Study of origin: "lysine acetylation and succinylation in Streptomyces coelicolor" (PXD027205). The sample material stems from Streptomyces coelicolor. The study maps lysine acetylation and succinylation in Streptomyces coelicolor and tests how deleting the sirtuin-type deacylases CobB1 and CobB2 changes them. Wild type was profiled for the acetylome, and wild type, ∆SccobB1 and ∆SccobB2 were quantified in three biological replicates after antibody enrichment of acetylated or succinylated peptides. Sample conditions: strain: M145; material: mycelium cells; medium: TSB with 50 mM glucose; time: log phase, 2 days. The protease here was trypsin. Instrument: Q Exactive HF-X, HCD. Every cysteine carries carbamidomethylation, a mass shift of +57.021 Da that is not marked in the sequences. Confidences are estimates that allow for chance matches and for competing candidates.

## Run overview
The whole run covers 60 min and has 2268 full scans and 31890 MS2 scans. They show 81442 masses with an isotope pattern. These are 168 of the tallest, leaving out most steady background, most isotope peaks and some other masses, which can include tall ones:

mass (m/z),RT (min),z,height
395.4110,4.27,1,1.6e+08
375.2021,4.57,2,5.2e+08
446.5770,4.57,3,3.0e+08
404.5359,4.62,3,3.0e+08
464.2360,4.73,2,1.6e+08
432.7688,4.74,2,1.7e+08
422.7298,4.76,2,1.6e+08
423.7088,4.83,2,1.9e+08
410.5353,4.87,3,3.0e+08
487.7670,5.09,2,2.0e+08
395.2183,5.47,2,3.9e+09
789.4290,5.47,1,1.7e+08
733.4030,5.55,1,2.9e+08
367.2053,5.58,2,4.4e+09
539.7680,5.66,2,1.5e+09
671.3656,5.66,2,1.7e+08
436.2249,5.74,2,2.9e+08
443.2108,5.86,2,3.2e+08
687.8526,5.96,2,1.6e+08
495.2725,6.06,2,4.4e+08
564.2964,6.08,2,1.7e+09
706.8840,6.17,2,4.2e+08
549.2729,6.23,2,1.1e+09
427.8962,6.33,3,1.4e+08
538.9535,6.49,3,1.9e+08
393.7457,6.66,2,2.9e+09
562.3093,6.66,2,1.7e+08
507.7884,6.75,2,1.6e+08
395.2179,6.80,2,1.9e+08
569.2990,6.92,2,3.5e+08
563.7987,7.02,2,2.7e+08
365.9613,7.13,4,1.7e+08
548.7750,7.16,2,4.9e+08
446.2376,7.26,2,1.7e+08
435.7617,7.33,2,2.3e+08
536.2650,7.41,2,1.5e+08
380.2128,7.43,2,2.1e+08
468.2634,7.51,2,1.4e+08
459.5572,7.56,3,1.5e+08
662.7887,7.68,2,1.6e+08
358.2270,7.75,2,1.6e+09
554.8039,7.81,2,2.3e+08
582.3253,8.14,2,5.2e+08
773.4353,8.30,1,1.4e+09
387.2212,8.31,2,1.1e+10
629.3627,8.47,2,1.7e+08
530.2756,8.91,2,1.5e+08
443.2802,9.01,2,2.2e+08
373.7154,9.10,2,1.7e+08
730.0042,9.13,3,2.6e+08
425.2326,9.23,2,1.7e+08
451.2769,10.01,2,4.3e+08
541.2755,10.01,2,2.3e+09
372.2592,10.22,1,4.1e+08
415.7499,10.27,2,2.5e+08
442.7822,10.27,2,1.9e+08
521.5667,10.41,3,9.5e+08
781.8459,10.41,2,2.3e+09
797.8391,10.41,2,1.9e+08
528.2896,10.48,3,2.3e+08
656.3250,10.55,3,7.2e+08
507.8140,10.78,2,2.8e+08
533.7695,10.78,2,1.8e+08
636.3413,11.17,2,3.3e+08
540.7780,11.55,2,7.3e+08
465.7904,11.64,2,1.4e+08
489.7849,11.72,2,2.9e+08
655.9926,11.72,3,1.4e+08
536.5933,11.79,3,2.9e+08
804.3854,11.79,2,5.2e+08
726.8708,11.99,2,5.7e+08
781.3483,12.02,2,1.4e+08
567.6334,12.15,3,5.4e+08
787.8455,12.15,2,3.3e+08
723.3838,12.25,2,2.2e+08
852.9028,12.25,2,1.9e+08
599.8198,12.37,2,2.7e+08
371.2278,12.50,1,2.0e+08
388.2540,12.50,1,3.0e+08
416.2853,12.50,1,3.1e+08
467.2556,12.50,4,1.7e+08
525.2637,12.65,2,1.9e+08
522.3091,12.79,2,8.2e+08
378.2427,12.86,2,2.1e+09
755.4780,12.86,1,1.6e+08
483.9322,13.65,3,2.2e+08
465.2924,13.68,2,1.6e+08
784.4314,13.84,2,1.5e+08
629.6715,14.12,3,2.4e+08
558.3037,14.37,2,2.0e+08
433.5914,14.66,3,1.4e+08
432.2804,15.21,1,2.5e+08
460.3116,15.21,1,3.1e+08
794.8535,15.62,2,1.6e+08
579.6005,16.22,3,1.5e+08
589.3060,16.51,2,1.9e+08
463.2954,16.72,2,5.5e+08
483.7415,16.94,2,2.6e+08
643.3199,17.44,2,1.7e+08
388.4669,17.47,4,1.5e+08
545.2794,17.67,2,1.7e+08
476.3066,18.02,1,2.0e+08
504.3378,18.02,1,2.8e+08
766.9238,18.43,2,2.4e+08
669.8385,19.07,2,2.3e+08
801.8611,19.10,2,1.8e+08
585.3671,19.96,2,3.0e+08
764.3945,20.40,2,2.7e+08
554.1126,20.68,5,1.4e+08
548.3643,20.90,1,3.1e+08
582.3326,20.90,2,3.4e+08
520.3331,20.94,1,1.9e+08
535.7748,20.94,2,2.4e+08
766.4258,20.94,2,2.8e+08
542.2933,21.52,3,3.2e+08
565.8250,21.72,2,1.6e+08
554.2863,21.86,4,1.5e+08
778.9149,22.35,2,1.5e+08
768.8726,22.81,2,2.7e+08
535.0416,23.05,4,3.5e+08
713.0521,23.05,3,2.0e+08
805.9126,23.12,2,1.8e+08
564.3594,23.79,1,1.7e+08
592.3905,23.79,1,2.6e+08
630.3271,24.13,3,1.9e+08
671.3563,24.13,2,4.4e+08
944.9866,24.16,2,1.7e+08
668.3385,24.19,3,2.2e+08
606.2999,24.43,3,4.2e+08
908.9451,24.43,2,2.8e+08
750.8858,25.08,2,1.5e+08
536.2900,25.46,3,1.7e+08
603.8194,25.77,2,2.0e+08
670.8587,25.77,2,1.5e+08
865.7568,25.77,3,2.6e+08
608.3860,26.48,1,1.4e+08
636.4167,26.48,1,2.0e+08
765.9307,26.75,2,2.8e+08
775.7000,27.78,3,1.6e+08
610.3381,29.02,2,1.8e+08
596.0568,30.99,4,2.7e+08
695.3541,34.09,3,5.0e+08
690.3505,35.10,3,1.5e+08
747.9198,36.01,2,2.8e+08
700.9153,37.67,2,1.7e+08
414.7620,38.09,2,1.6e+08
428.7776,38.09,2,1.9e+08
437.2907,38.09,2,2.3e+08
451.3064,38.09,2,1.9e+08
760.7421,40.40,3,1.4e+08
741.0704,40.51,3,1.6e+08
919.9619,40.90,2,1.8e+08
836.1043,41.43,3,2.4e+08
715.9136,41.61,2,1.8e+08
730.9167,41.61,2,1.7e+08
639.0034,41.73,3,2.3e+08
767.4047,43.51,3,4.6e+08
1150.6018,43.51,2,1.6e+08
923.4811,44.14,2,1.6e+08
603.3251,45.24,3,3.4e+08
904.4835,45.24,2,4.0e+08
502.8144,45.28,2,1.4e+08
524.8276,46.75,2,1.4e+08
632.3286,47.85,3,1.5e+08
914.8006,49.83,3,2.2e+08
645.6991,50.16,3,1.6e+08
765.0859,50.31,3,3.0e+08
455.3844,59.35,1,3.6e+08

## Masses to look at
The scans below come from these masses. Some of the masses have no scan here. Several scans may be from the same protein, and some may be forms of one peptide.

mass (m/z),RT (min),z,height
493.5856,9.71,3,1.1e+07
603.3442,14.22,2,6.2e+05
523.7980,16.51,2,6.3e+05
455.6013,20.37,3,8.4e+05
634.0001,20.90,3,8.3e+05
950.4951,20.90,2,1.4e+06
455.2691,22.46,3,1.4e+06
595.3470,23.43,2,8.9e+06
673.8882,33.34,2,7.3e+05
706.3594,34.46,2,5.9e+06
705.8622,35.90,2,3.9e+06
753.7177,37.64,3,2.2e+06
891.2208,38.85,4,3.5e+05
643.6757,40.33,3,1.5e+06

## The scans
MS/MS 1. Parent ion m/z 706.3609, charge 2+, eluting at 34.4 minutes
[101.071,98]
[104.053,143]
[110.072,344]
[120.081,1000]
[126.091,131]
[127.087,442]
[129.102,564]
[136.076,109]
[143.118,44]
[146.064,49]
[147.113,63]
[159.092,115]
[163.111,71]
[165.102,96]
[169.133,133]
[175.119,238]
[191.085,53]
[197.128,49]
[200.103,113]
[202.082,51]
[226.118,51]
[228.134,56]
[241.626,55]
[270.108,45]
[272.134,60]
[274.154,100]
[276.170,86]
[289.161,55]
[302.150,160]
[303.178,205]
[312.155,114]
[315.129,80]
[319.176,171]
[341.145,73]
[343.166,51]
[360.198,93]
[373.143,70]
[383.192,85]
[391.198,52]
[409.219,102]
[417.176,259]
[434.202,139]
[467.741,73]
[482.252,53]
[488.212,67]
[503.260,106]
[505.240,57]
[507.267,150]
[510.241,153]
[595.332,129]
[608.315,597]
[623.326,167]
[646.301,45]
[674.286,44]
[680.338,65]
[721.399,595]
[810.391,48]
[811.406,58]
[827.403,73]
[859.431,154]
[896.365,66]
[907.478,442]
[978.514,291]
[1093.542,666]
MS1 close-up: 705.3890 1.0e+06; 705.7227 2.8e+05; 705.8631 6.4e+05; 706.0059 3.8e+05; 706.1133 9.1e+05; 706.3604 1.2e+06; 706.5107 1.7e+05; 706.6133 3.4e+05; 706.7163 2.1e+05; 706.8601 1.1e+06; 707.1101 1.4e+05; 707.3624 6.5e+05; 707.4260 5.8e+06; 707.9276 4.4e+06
Annotation:
- 120.081: Imm-F
- 1093.542: y9
- 608.315: y5
- 721.399: y6
- 907.478: y7
- 978.514: y8
- 417.176: b3-NH3
- 175.119: y1
- 319.176: b2
- 302.150: b2-NH3
- 507.267: y4
- 434.202: b3
- 159.092: Imm-W
- 360.198: y3
- 488.212: b4-NH3
- 272.134: y2-NH3
- 505.240: b4
- 289.161: y2
- 674.286: b5-NH3
Rank 1: FK[Carbamyl]DAWITFANR - 75%; or [Carbamyl]-FKDAWITFANR - 10%
The doubt is over which residue is modified.

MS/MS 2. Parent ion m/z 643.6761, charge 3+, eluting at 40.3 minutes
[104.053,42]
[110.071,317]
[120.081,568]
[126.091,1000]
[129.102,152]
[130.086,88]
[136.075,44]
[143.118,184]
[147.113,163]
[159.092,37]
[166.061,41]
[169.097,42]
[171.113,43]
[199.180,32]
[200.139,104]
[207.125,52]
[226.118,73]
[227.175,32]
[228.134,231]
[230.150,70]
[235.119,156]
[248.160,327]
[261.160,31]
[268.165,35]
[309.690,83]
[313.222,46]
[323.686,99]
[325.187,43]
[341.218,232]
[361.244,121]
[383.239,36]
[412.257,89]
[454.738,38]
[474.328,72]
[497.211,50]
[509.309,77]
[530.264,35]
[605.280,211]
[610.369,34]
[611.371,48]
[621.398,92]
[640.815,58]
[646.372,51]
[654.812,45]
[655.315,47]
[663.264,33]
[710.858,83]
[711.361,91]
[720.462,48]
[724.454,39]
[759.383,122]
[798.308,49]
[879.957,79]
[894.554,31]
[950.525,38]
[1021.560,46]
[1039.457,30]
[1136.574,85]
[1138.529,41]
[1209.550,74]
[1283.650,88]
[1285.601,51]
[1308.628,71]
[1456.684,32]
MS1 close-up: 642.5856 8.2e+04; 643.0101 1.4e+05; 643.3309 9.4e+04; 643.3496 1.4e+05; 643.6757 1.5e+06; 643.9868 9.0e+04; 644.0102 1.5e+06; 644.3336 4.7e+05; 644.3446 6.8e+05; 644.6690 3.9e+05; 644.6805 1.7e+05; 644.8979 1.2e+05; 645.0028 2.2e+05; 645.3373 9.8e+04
Annotation:
- 126.091: Imm-K(ac)-NH3
- 120.081: Imm-F
- 248.160: y2
- 110.071: Imm-H
- 341.218: b3
- 228.134: b2
- 605.280: b11^2
- 143.118: a1
- 147.113: y1
- 235.119: internal PH
- 129.102: y1-H2O
- 759.383: y13^2
- 361.244: y3
- 200.139: a2
- 323.686: b6^2
- 621.398: y5
- 711.361: y12^2 M+1
- 412.257: b4
- 130.086: y1-NH3
- 1283.650: y11
- 1136.574: y10
- 710.858: y12^2
- 879.957: y16^2
- 509.309: b5
- 1209.550: b11
- 474.328: y4
- 1308.628: b12
- 230.150: y2-H2O
- 207.125: internal PH-CO
- 646.372: b6
- 497.211: internal PHFD
- 720.462: y6
- 655.315: b12^2 M+1
- 313.222: a3
- 1021.560: y9
- 654.812: b12^2
- 171.113: b3^2
- 169.097: internal AP
- 950.525: y8
- 454.738: b8^2
- 227.175: internal LI
- 199.180: internal LI-CO
- 261.160: internal FL
Rank 1: K[Acetyl]GLAPHFDADDVFLITK - 98%

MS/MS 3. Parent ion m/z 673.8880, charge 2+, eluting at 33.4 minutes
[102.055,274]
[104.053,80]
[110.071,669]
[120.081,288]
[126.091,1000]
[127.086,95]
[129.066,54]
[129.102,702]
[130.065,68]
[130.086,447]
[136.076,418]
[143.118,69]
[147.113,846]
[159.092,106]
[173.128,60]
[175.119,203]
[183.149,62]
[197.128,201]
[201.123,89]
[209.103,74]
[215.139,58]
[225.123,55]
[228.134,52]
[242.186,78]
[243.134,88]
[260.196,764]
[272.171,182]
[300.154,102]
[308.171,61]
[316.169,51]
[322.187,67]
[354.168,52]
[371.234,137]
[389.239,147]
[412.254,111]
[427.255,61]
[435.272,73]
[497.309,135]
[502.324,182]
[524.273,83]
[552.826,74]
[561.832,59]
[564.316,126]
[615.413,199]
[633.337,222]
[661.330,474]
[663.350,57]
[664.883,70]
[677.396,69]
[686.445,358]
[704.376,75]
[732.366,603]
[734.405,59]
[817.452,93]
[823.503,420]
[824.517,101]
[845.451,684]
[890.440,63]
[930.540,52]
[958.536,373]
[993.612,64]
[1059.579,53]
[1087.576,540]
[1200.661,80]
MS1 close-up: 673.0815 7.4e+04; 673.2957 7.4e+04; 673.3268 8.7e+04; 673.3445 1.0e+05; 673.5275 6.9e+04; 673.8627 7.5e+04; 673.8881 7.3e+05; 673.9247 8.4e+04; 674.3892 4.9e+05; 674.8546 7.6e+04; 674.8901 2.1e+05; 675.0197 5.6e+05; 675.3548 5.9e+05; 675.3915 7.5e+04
Annotation:
- 126.091: Imm-K(ac)-NH3
- 147.113: y1
- 260.196: y2
- 129.102: y1-H2O
- 845.451: b7
- 110.071: Imm-H
- 732.366: b6
- 1087.576: b9
- 661.330: b5
- 130.086: y1-NH3
- 823.503: y7
- 958.536: b8
- 686.445: y6
- 102.055: Imm-E
- 633.337: a5
- 197.128: a2
- 615.413: y5
- 502.324: y4
- 389.239: y3
- 497.309: y8^2
- 412.254: y7^2
- 300.154: internal EK[Acetyl]
- 817.452: a7
- 243.134: internal IE
- 524.273: b4
- 1200.661: b10
- 242.186: y2-H2O
- 704.376: a6
- 209.103: internal HA
- 552.826: y9-H2O^2
- 435.272: internal HALL
- 664.883: p-H2O^2
- 143.118: Imm-K(ac)
- 322.187: internal HAL
- 993.612: y8
- 427.255: internal ALLE
- 308.171: internal K[Acetyl]H
- 561.832: y9^2
- 215.139: internal IE-CO
- 225.123: b2
- 1059.579: a9
- 354.168: b3
- 930.540: a8
Rank 1: [Gln->pyro-Glu]-QIEK[Acetyl]HALLELK - 99%

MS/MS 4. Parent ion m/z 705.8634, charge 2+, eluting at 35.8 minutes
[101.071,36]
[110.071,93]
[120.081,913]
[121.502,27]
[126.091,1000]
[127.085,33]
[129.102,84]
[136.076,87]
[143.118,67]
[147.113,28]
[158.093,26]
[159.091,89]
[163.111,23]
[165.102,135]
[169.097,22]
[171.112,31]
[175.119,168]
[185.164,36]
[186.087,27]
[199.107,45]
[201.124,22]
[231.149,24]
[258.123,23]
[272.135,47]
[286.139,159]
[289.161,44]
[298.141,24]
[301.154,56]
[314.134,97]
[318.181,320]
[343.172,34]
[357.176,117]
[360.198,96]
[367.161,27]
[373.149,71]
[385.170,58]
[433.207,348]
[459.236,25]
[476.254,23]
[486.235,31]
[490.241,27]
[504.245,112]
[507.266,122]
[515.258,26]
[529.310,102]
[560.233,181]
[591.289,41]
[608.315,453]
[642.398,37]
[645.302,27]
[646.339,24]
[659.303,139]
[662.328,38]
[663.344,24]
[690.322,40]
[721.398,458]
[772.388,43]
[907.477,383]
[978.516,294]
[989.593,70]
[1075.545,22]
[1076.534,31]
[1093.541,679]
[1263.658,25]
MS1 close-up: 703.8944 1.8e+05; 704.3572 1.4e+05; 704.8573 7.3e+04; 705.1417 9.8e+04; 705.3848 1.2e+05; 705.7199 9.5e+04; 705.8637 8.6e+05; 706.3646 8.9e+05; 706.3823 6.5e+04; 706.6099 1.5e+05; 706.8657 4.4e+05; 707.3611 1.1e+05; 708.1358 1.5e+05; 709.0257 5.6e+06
Annotation:
- 126.091: Imm-K(ac)-NH3
- 120.081: Imm-F
- 1093.541: y9
- 721.398: y6
- 608.315: y5
- 907.477: y7
- 433.207: b3
- 318.181: b2
- 978.516: y8
- 175.119: y1
- 286.139: internal K[Acetyl]D
- 507.266: y4
- 357.176: internal K[Acetyl]DA
- 504.245: b4
- 360.198: y3
- 159.091: Imm-W
- 373.149: internal DAW
- 143.118: Imm-K(ac)
- 301.154: b2-NH3
- 272.135: y2-NH3
- 289.161: y2
- 591.289: y5-NH3
- 690.322: b5
- 662.328: a5
- 343.172: y3-NH3
- 486.235: b4-H2O
- 490.241: y4-NH3
- 186.087: internal AN
- 158.093: y1-NH3
- 258.123: internal AW
Rank 1: FK[Acetyl]DAWITFANR - 99%

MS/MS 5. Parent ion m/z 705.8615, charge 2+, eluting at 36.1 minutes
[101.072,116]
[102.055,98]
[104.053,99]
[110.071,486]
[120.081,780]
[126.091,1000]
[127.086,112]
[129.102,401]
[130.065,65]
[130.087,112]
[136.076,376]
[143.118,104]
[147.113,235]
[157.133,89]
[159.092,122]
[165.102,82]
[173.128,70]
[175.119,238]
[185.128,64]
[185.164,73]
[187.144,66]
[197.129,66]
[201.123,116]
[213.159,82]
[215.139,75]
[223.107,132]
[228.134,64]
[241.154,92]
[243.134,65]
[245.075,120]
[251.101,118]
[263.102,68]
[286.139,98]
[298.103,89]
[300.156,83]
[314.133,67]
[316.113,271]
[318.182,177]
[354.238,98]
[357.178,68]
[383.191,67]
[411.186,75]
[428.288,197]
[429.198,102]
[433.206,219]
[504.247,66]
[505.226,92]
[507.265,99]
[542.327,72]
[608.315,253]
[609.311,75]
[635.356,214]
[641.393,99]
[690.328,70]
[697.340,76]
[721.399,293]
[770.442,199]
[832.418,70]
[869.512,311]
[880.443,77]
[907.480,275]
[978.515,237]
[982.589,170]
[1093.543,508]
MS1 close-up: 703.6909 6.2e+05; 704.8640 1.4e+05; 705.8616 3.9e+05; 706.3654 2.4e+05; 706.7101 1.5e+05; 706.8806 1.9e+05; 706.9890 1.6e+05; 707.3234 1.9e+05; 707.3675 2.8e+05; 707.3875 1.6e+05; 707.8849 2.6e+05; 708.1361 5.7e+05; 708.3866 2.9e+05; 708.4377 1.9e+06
The same precursor as scan 4 and at about the same time. Shared peaks include scan 4's b5, y1, y4, y5, y6, y7, y8 and y9.
Annotation:
- 126.091: Imm-K(ac)-NH3
- 120.081: Imm-F
- 1093.543: y9
- 721.399: y6
- 907.480: y7
- 608.315: y5
- 175.119: y1
- 978.515: y8
- 433.206: b3
- 318.182: b2
- 159.092: Imm-W
- 143.118: Imm-K(ac)
- 507.265: y4
- 690.328: b5
- 357.178: internal K[Acetyl]DA
- 504.247: b4
Rank 1: FK[Acetyl]DAWITFANR - 99%

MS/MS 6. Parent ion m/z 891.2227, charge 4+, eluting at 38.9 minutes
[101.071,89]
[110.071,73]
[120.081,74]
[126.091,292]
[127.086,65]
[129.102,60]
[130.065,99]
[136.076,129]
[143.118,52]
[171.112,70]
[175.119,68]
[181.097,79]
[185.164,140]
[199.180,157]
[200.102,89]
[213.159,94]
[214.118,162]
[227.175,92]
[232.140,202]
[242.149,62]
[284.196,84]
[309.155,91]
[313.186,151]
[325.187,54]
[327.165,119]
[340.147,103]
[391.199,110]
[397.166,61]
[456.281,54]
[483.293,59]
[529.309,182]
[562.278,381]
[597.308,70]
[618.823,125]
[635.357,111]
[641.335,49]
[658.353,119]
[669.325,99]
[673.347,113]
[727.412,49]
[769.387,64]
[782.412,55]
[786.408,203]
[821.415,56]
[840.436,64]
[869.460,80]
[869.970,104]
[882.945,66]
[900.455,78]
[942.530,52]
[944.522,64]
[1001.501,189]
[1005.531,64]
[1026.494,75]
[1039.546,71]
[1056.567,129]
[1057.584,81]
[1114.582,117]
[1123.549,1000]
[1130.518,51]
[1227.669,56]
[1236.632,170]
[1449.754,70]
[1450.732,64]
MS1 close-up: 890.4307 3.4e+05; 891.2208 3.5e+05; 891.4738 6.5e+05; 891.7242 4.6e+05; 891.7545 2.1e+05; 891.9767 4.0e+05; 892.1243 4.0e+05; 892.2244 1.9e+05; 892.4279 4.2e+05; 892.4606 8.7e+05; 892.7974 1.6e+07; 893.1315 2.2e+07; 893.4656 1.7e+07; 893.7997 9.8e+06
Annotation:
- 1123.549: y11
- 562.278: y11^2
- 126.091: Imm-K(ac)-NH3
- 232.140: y2
- 1236.632: y12
- 214.118: internal VN
- 199.180: a2
- 313.186: internal VNV
- 185.164: internal VI-CO
- 1056.567: b11
- 136.076: Imm-Y
- 618.823: y12^2
- 327.165: internal PTQ
- 391.199: internal GYK[Acetyl]
- 213.159: internal VI
- 227.175: b2
- 309.155: internal PTQ-H2O
- 101.071: Imm-Q
- 284.196: b3
- 1026.494: y10
- 110.071: Imm-H
- 1039.546: b11-NH3
- 171.112: internal IG
- 1449.754: y14
- 597.308: y5
- 175.119: y1
- 1005.531: y19^2
- 769.387: y7
- 840.436: y8
- 242.149: internal QL
- 483.293: internal K[Acetyl]VNV
- 456.281: b5
- 143.118: Imm-K(ac)
- 942.530: b10
Rank 1: LIGATLSNTANPTQLGAGYK[Acetyl]VNVIPGEATAHIDGR - 90%

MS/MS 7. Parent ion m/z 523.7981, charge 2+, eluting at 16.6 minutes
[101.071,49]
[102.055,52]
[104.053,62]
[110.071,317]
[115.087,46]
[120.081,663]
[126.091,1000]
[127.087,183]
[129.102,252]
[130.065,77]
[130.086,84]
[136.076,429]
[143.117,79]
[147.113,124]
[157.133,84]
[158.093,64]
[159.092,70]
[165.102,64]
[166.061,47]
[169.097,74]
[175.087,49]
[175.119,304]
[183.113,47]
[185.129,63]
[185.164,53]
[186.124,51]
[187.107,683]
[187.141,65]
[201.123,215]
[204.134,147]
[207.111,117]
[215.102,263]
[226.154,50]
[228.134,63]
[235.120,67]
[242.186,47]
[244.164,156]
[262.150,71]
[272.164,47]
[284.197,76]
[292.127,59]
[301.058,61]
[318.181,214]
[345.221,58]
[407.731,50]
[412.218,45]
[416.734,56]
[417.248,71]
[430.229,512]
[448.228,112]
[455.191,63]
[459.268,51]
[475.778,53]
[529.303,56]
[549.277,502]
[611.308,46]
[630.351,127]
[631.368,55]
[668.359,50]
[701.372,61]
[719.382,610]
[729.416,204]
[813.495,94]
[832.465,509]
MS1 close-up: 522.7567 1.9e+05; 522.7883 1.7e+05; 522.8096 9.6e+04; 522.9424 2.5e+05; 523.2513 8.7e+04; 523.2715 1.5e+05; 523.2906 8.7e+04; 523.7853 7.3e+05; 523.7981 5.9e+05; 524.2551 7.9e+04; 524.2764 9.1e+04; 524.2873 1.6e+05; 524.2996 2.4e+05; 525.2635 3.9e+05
Annotation:
- 126.091: Imm-K(ac)-NH3
- 187.107: y2-NH3
- 120.081: Imm-F
- 430.229: y4
- 129.102: y1-H2O
- 318.181: b2
- 729.416: y7
- 204.134: y2
- 630.351: y6
- 147.113: y1
- 130.086: y1-NH3
- 143.117: Imm-K(ac)
- 417.248: b3
- 529.303: y5
- 102.055: Imm-E
- 186.124: y2-H2O
- 412.218: y4-H2O
Rank 1: FK[Acetyl]VTVPEGK - 99%

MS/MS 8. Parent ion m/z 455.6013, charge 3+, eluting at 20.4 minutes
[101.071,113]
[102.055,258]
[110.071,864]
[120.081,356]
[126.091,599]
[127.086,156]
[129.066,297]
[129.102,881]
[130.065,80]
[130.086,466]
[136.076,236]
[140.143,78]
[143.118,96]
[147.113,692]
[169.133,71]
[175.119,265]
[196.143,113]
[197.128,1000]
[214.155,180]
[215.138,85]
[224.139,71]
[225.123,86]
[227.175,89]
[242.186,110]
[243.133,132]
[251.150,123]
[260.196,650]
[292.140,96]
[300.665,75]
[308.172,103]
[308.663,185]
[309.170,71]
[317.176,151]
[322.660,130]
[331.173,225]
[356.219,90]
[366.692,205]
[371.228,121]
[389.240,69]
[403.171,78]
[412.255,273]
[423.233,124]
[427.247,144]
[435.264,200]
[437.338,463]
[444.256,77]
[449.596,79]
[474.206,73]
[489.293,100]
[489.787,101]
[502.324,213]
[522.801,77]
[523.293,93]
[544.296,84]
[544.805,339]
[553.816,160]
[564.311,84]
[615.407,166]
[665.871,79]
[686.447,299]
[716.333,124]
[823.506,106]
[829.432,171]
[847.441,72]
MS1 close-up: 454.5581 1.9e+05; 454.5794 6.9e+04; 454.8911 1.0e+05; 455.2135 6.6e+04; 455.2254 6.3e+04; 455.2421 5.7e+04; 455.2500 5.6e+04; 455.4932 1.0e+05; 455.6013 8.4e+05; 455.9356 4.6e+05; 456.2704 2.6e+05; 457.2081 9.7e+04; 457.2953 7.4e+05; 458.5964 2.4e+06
Annotation:
- 129.102: y1-H2O
- 110.071: Imm-H
- 147.113: y1
- 260.196: y2
- 126.091: Imm-K(ac)-NH3
- 130.086: y1-NH3
- 686.447: y6
- 412.255: y7^2
- 102.055: Imm-E
- 331.173: b5-NH3^2
- 502.324: y4
- 214.155: a2
- 615.407: y5
- 423.233: b7-NH3^2
- 371.228: y3-H2O
- 101.071: a1
- 242.186: y2-H2O
- 823.506: y7
- 143.118: Imm-K(ac)
- 523.293: b4-H2O
- 356.219: internal LLE
- 225.123: b2-NH3
- 544.296: b9-NH3^2
- 449.596: p-NH3^3
- 224.139: b2-H2O
- 389.240: y3
Rank 1: QIEK[Acetyl]HALLELK via the M+1 peak - 90%

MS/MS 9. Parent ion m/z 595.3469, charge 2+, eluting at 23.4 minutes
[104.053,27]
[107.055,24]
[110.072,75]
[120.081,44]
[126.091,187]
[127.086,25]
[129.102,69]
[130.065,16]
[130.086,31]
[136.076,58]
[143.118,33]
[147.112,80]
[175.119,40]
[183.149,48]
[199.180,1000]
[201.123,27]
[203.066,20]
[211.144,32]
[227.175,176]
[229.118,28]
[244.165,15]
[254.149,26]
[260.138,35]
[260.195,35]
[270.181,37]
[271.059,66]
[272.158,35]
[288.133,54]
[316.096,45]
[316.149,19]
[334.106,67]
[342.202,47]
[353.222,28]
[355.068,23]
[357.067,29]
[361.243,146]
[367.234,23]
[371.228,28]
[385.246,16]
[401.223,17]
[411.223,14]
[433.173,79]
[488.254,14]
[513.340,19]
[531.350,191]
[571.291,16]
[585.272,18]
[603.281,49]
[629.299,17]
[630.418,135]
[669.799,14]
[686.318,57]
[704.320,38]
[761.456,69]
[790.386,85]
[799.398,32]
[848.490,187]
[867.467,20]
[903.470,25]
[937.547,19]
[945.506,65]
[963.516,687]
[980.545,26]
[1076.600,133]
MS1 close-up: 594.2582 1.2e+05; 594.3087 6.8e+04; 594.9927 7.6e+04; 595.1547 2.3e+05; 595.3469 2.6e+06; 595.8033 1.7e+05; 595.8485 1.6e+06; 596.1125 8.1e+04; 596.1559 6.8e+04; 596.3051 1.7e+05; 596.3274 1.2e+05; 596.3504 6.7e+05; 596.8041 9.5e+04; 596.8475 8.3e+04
Annotation:
- 199.180: a2
- 963.516: y8
- 531.350: y4
- 126.091: Imm-K(ac)-NH3
- 848.490: y7
- 227.175: b2
- 361.243: y3
- 630.418: y5
- 1076.600: y9
- 147.112: y1
- 433.173: internal DSMV
- 129.102: y1-H2O
- 761.456: y6
- 334.106: internal DSM
- 945.506: y8-H2O
- 342.202: b3
- 316.096: internal DSM-H2O
- 270.181: internal VK[Acetyl]
- 260.195: y2
- 272.158: internal K[Acetyl]T
- 143.118: Imm-K(ac)
- 130.086: y1-NH3
- 371.228: internal VK[Acetyl]T
- 229.118: internal ID
- 104.053: Imm-M
- 201.123: internal ID-CO
- 254.149: internal K[Acetyl]T-H2O
- 367.234: internal K[Acetyl]TL-H2O
- 203.066: internal DS
- 513.340: y4-H2O
- 316.149: internal IDS
- 401.223: internal MVK[Acetyl]
- 385.246: internal K[Acetyl]TL
- 244.165: internal K[Acetyl]T-CO
- 488.254: internal SMVK[Acetyl]
- 411.223: b4-H2O
Rank 1: IIDSMVK[Acetyl]TLK - 99%

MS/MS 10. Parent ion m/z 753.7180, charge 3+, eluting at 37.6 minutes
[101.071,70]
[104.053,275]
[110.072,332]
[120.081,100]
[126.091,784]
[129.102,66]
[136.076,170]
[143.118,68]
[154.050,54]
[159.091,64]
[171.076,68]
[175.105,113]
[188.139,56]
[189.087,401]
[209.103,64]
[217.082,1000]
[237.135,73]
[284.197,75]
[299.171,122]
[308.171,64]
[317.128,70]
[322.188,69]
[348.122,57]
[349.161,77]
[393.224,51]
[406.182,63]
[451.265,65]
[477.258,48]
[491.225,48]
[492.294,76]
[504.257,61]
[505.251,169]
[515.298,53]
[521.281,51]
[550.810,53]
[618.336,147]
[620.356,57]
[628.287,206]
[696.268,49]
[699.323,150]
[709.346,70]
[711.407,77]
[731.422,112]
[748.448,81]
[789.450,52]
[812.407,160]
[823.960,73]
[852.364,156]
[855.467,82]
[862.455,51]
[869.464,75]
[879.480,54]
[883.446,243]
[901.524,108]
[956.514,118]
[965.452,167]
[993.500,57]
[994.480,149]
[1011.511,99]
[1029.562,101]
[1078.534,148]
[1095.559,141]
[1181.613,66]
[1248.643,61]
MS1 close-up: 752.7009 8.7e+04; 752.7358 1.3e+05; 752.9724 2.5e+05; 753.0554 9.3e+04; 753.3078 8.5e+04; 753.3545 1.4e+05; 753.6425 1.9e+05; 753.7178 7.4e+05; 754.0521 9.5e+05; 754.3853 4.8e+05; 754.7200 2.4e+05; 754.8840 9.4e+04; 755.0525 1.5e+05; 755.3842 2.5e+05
Annotation:
- 217.082: b2
- 126.091: Imm-K(ac)-NH3
- 189.087: a2
- 110.072: Imm-H
- 104.053: Imm-M
- 883.446: y9
- 628.287: y6
- 505.251: internal PGGHGV
- 965.452: b10
- 812.407: y8
- 852.364: b9
- 699.323: y7
- 994.480: y10-NH3
- 1078.534: b11
- 299.171: internal K[Acetyl]Q
- 956.514: y19^2
- 175.105: y2
- 1011.511: y10
- 349.161: internal PGGH
- 284.197: internal LK[Acetyl]
- 237.135: internal HV
- 101.071: Imm-Q
- 317.128: y3-H2O
- 322.188: internal LAH
- 143.118: Imm-K(ac)
- 1181.613: y11
- 209.103: internal AH
- 308.171: internal AHV
- 406.182: internal PGGHG
- 1248.643: b12
- 348.122: b3
- 879.480: y17^2
- 393.224: internal ALAH
- 491.225: y5
Rank 1: SEMPGGHGVLLK[Acetyl]QALAHVGCVG - 99%

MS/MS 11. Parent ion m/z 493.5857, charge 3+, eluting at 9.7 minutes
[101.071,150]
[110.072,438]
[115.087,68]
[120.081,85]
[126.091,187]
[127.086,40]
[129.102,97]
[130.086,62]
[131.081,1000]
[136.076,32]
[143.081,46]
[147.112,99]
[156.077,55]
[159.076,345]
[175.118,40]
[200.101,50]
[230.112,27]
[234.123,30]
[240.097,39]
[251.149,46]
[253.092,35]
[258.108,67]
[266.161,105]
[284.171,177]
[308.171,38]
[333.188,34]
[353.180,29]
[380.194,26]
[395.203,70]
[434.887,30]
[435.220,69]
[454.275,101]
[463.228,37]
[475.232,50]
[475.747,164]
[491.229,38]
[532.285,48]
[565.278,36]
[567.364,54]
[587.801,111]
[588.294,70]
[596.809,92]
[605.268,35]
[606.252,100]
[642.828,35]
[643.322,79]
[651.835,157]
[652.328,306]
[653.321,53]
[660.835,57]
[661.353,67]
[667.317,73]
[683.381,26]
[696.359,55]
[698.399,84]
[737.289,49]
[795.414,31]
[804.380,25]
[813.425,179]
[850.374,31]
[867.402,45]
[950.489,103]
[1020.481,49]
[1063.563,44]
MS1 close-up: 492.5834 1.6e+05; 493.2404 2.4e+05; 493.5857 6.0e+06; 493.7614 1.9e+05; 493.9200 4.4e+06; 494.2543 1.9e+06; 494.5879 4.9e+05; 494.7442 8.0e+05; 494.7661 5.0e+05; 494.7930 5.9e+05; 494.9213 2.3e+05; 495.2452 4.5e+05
Annotation:
- 131.081: a2
- 110.072: Imm-H
- 159.076: b2
- 652.328: y10-NH3^2
- 126.091: Imm-K(ac)-NH3
- 813.425: y6
- 284.171: y2
- 475.747: y7^2
- 651.835: y10-H2O^2
- 101.071: Imm-Q
- 587.801: y9-H2O^2
- 266.161: y2-H2O
- 950.489: y7
- 454.275: y3
- 147.112: y1
- 129.102: y1-H2O
- 596.809: y9^2
- 698.399: y5
- 588.294: y9-NH3^2
- 258.108: internal QE
- 130.086: y1-NH3
- 660.835: y10^2
- 696.359: y11^2
- 567.364: y4
- 200.101: internal AQ
- 532.285: y8^2
- 251.149: internal LH
- 1063.563: y8
- 240.097: internal QE-H2O
- 308.171: internal K[Acetyl]H
- 253.092: internal HD
- 795.414: y6-H2O
- 230.112: internal QE-CO
- 380.194: internal ELH
Rank 1: SAQELHDMLK[Acetyl]HK - 99%

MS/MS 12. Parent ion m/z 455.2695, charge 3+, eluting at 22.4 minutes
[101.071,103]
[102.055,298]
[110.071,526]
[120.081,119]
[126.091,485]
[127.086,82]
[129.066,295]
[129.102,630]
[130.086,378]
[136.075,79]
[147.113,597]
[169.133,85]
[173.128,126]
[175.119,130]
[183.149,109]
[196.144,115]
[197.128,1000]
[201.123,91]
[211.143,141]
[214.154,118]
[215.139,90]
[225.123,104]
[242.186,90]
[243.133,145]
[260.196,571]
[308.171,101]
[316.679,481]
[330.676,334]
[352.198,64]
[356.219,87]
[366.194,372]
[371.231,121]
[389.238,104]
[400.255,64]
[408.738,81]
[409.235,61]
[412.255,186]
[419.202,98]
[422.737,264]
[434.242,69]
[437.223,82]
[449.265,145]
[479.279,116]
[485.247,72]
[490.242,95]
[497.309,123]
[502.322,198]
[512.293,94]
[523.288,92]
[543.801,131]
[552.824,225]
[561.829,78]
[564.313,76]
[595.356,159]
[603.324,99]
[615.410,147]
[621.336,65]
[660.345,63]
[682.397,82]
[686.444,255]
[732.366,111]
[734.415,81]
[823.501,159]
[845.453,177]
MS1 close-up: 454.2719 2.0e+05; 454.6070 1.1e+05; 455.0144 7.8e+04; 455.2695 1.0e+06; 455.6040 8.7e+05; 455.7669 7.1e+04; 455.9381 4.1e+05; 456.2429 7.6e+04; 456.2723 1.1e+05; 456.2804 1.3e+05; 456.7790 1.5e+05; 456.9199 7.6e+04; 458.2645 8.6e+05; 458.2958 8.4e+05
Compared with scan 3, this peptide measures about 17.03 Da heavier. The peaks in common include scan 3's y3, y4, y5, y6, y7, y7^2, y8^2 and y9^2.
Annotation:
- 129.102: y1-H2O
- 147.113: y1
- 260.196: y2
- 110.071: Imm-H
- 126.091: Imm-K(ac)-NH3
- 130.086: y1-NH3
- 366.194: b6-H2O^2
- 330.676: b5-H2O^2
- 102.055: Imm-E
- 422.737: b7-H2O^2
- 686.444: y6
- 552.824: y9-H2O^2
- 502.322: y4
- 412.255: y7^2
- 845.453: b7-NH3
- 823.501: y7
- 615.410: y5
- 243.133: internal IE
- 449.265: p-H2O^3
- 543.801: b9-H2O^2
- 497.309: y8^2
- 371.231: y3-H2O
- 214.154: a2
- 479.279: b8-H2O^2
- 732.366: b6-NH3
- 225.123: b2-NH3
- 389.238: y3
- 101.071: a1
- 308.171: internal K[Acetyl]H
- 523.288: b4-H2O
- 215.139: internal IE-CO
- 242.186: y2-H2O
- 356.219: internal LLE
- 682.397: p^2
- 561.829: y9^2
- 660.345: b5-H2O
Rank 1: QIEK[Acetyl]HALLELK - 99%

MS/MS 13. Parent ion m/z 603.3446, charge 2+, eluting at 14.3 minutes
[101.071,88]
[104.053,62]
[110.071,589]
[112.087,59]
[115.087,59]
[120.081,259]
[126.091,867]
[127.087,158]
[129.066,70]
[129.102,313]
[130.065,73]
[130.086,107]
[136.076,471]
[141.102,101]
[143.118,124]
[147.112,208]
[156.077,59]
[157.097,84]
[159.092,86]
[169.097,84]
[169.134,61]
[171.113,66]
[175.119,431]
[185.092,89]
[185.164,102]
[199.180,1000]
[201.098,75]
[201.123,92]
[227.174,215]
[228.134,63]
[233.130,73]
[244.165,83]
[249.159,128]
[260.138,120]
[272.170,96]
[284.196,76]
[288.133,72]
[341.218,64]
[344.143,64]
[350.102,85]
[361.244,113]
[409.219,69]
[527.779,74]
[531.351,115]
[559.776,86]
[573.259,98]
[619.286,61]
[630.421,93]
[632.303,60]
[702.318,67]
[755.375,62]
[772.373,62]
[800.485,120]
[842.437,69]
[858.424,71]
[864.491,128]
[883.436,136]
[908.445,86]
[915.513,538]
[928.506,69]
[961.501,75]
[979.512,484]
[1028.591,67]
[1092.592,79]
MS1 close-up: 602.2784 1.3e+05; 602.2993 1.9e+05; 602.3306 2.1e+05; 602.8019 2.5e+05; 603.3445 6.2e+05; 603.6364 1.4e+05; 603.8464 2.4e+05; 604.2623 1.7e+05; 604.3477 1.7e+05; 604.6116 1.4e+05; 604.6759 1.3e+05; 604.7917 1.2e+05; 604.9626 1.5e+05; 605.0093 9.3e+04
Compared with scan 9, the neutral mass is about 16.00 Da heavier. Shared peaks include that scan's b2, y1, y3, y4 and y5. Moved by the same mass: that scan's y7 to 864.491, y8 to 979.512, y9 to 1092.592.
Annotation:
- 199.180: a2
- 126.091: Imm-K(ac)-NH3
- 915.513: y8-CH4SO
- 979.512: y8
- 129.102: y1-H2O
- 227.174: b2
- 147.112: y1
- 864.491: y7
- 143.118: Imm-K(ac)
- 800.485: y7-CH4SO
- 531.351: y4
- 361.244: y3
- 130.086: y1-NH3
- 630.421: y5
- 350.102: internal DSM[Oxidation]
- 1092.592: y9
- 961.501: y8-H2O
- 1028.591: y9-CH4SO
- 104.053: Imm-M
Rank 1: IIDSM[Oxidation]VK[Acetyl]TLK - 99%

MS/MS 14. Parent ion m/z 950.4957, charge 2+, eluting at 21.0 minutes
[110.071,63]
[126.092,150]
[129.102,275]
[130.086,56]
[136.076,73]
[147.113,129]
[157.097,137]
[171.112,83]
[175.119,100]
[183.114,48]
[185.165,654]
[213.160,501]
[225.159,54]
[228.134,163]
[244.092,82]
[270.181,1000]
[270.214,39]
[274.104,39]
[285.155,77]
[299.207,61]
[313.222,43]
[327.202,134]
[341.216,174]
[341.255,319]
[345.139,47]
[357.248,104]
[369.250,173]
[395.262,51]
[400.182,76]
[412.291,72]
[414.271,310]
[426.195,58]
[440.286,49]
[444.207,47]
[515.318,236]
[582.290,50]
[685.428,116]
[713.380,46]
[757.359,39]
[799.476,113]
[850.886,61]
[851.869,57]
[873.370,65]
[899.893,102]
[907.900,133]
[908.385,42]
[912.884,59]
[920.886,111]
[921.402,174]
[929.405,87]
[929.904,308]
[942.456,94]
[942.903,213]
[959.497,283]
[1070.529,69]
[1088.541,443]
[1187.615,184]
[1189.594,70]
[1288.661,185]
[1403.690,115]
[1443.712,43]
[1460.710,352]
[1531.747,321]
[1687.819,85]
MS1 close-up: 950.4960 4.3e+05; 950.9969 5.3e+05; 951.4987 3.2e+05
Annotation:
- 270.181: b3
- 185.165: a2
- 213.160: b2
- 1088.541: y9
- 1460.710: y13
- 1531.747: y14
- 341.255: a4
- 414.271: y4
- 959.497: y8
- 129.102: y1-H2O
- 515.318: y5
- 1288.661: y11
- 1187.615: y10
- 341.216: internal IGVA
- 369.250: b4
- 228.134: internal GVA
- 126.092: Imm-K(ac)-NH3
- 157.097: internal GV
- 147.113: y1
- 685.428: y6
- 1403.690: y12
- 799.476: y7
- 357.248: y3
- 942.456: y8-NH3
- 1687.819: y16
- 171.112: internal IG
- 244.092: internal AGD
- 285.155: internal NK[Acetyl]
- 412.291: a5
- 1070.529: y9-H2O
- 130.086: y1-NH3
- 440.286: b5
- 345.139: internal AGDT
- 713.380: b8
- 757.359: y14-H2O^2
- 274.104: internal GDT
Rank 1: VIGVAGDTVECNK[Acetyl]TGPLK - 99%

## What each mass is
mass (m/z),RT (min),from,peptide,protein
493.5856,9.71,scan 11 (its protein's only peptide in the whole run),SAQELHDMLK[Acetyl]HK,Zinc uptake regulation protein (Q9L2H5) (rests on one peptide)
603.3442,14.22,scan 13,IIDSM[Oxidation]VK[Acetyl]TLK,fabH1
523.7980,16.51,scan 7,FK[Acetyl]VTVPEGK,sip3
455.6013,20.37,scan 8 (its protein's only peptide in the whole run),QIEK[Acetyl]HALLELK via the M+1 peak,hrdD (rests on one peptide)
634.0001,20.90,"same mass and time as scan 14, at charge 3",VIGVAGDTVECNK[Acetyl]TGPLK,sip3
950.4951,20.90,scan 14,VIGVAGDTVECNK[Acetyl]TGPLK,sip3
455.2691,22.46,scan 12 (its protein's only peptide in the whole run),QIEK[Acetyl]HALLELK,hrdD (rests on one peptide)
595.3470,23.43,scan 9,IIDSMVK[Acetyl]TLK,fabH1
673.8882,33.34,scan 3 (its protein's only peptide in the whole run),[Gln->pyro-Glu]-QIEK[Acetyl]HALLELK,hrdD (rests on one peptide)
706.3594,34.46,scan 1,FK[Carbamyl]DAWITFANR (site uncertain),Aminopeptidase N (Q9L200)
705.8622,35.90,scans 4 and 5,FK[Acetyl]DAWITFANR,Aminopeptidase N (Q9L200)
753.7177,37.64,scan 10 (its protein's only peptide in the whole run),SEMPGGHGVLLK[Acetyl]QALAHVGCVG,DUF4916 domain-containing protein (Q9KZC9) (rests on one peptide)
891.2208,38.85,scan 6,LIGATLSNTANPTQLGAGYK[Acetyl]VNVIPGEATAHIDGR,Peptidase (Q9AD91)
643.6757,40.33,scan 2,K[Acetyl]GLAPHFDADDVFLITK,Aminopeptidase N (Q9L200)

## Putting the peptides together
- Scans 1, 2, 4 and 5: 2 peptides of Aminopeptidase N (SCO2635, Q9L200). These scans cover residues 203-219 and 323-333 of its 833 residues.
- Scans 7 and 14: 2 peptides of Signal peptidase I (sip3, O69886). These scans cover residues 186-203 and 230-238 of its 336 residues.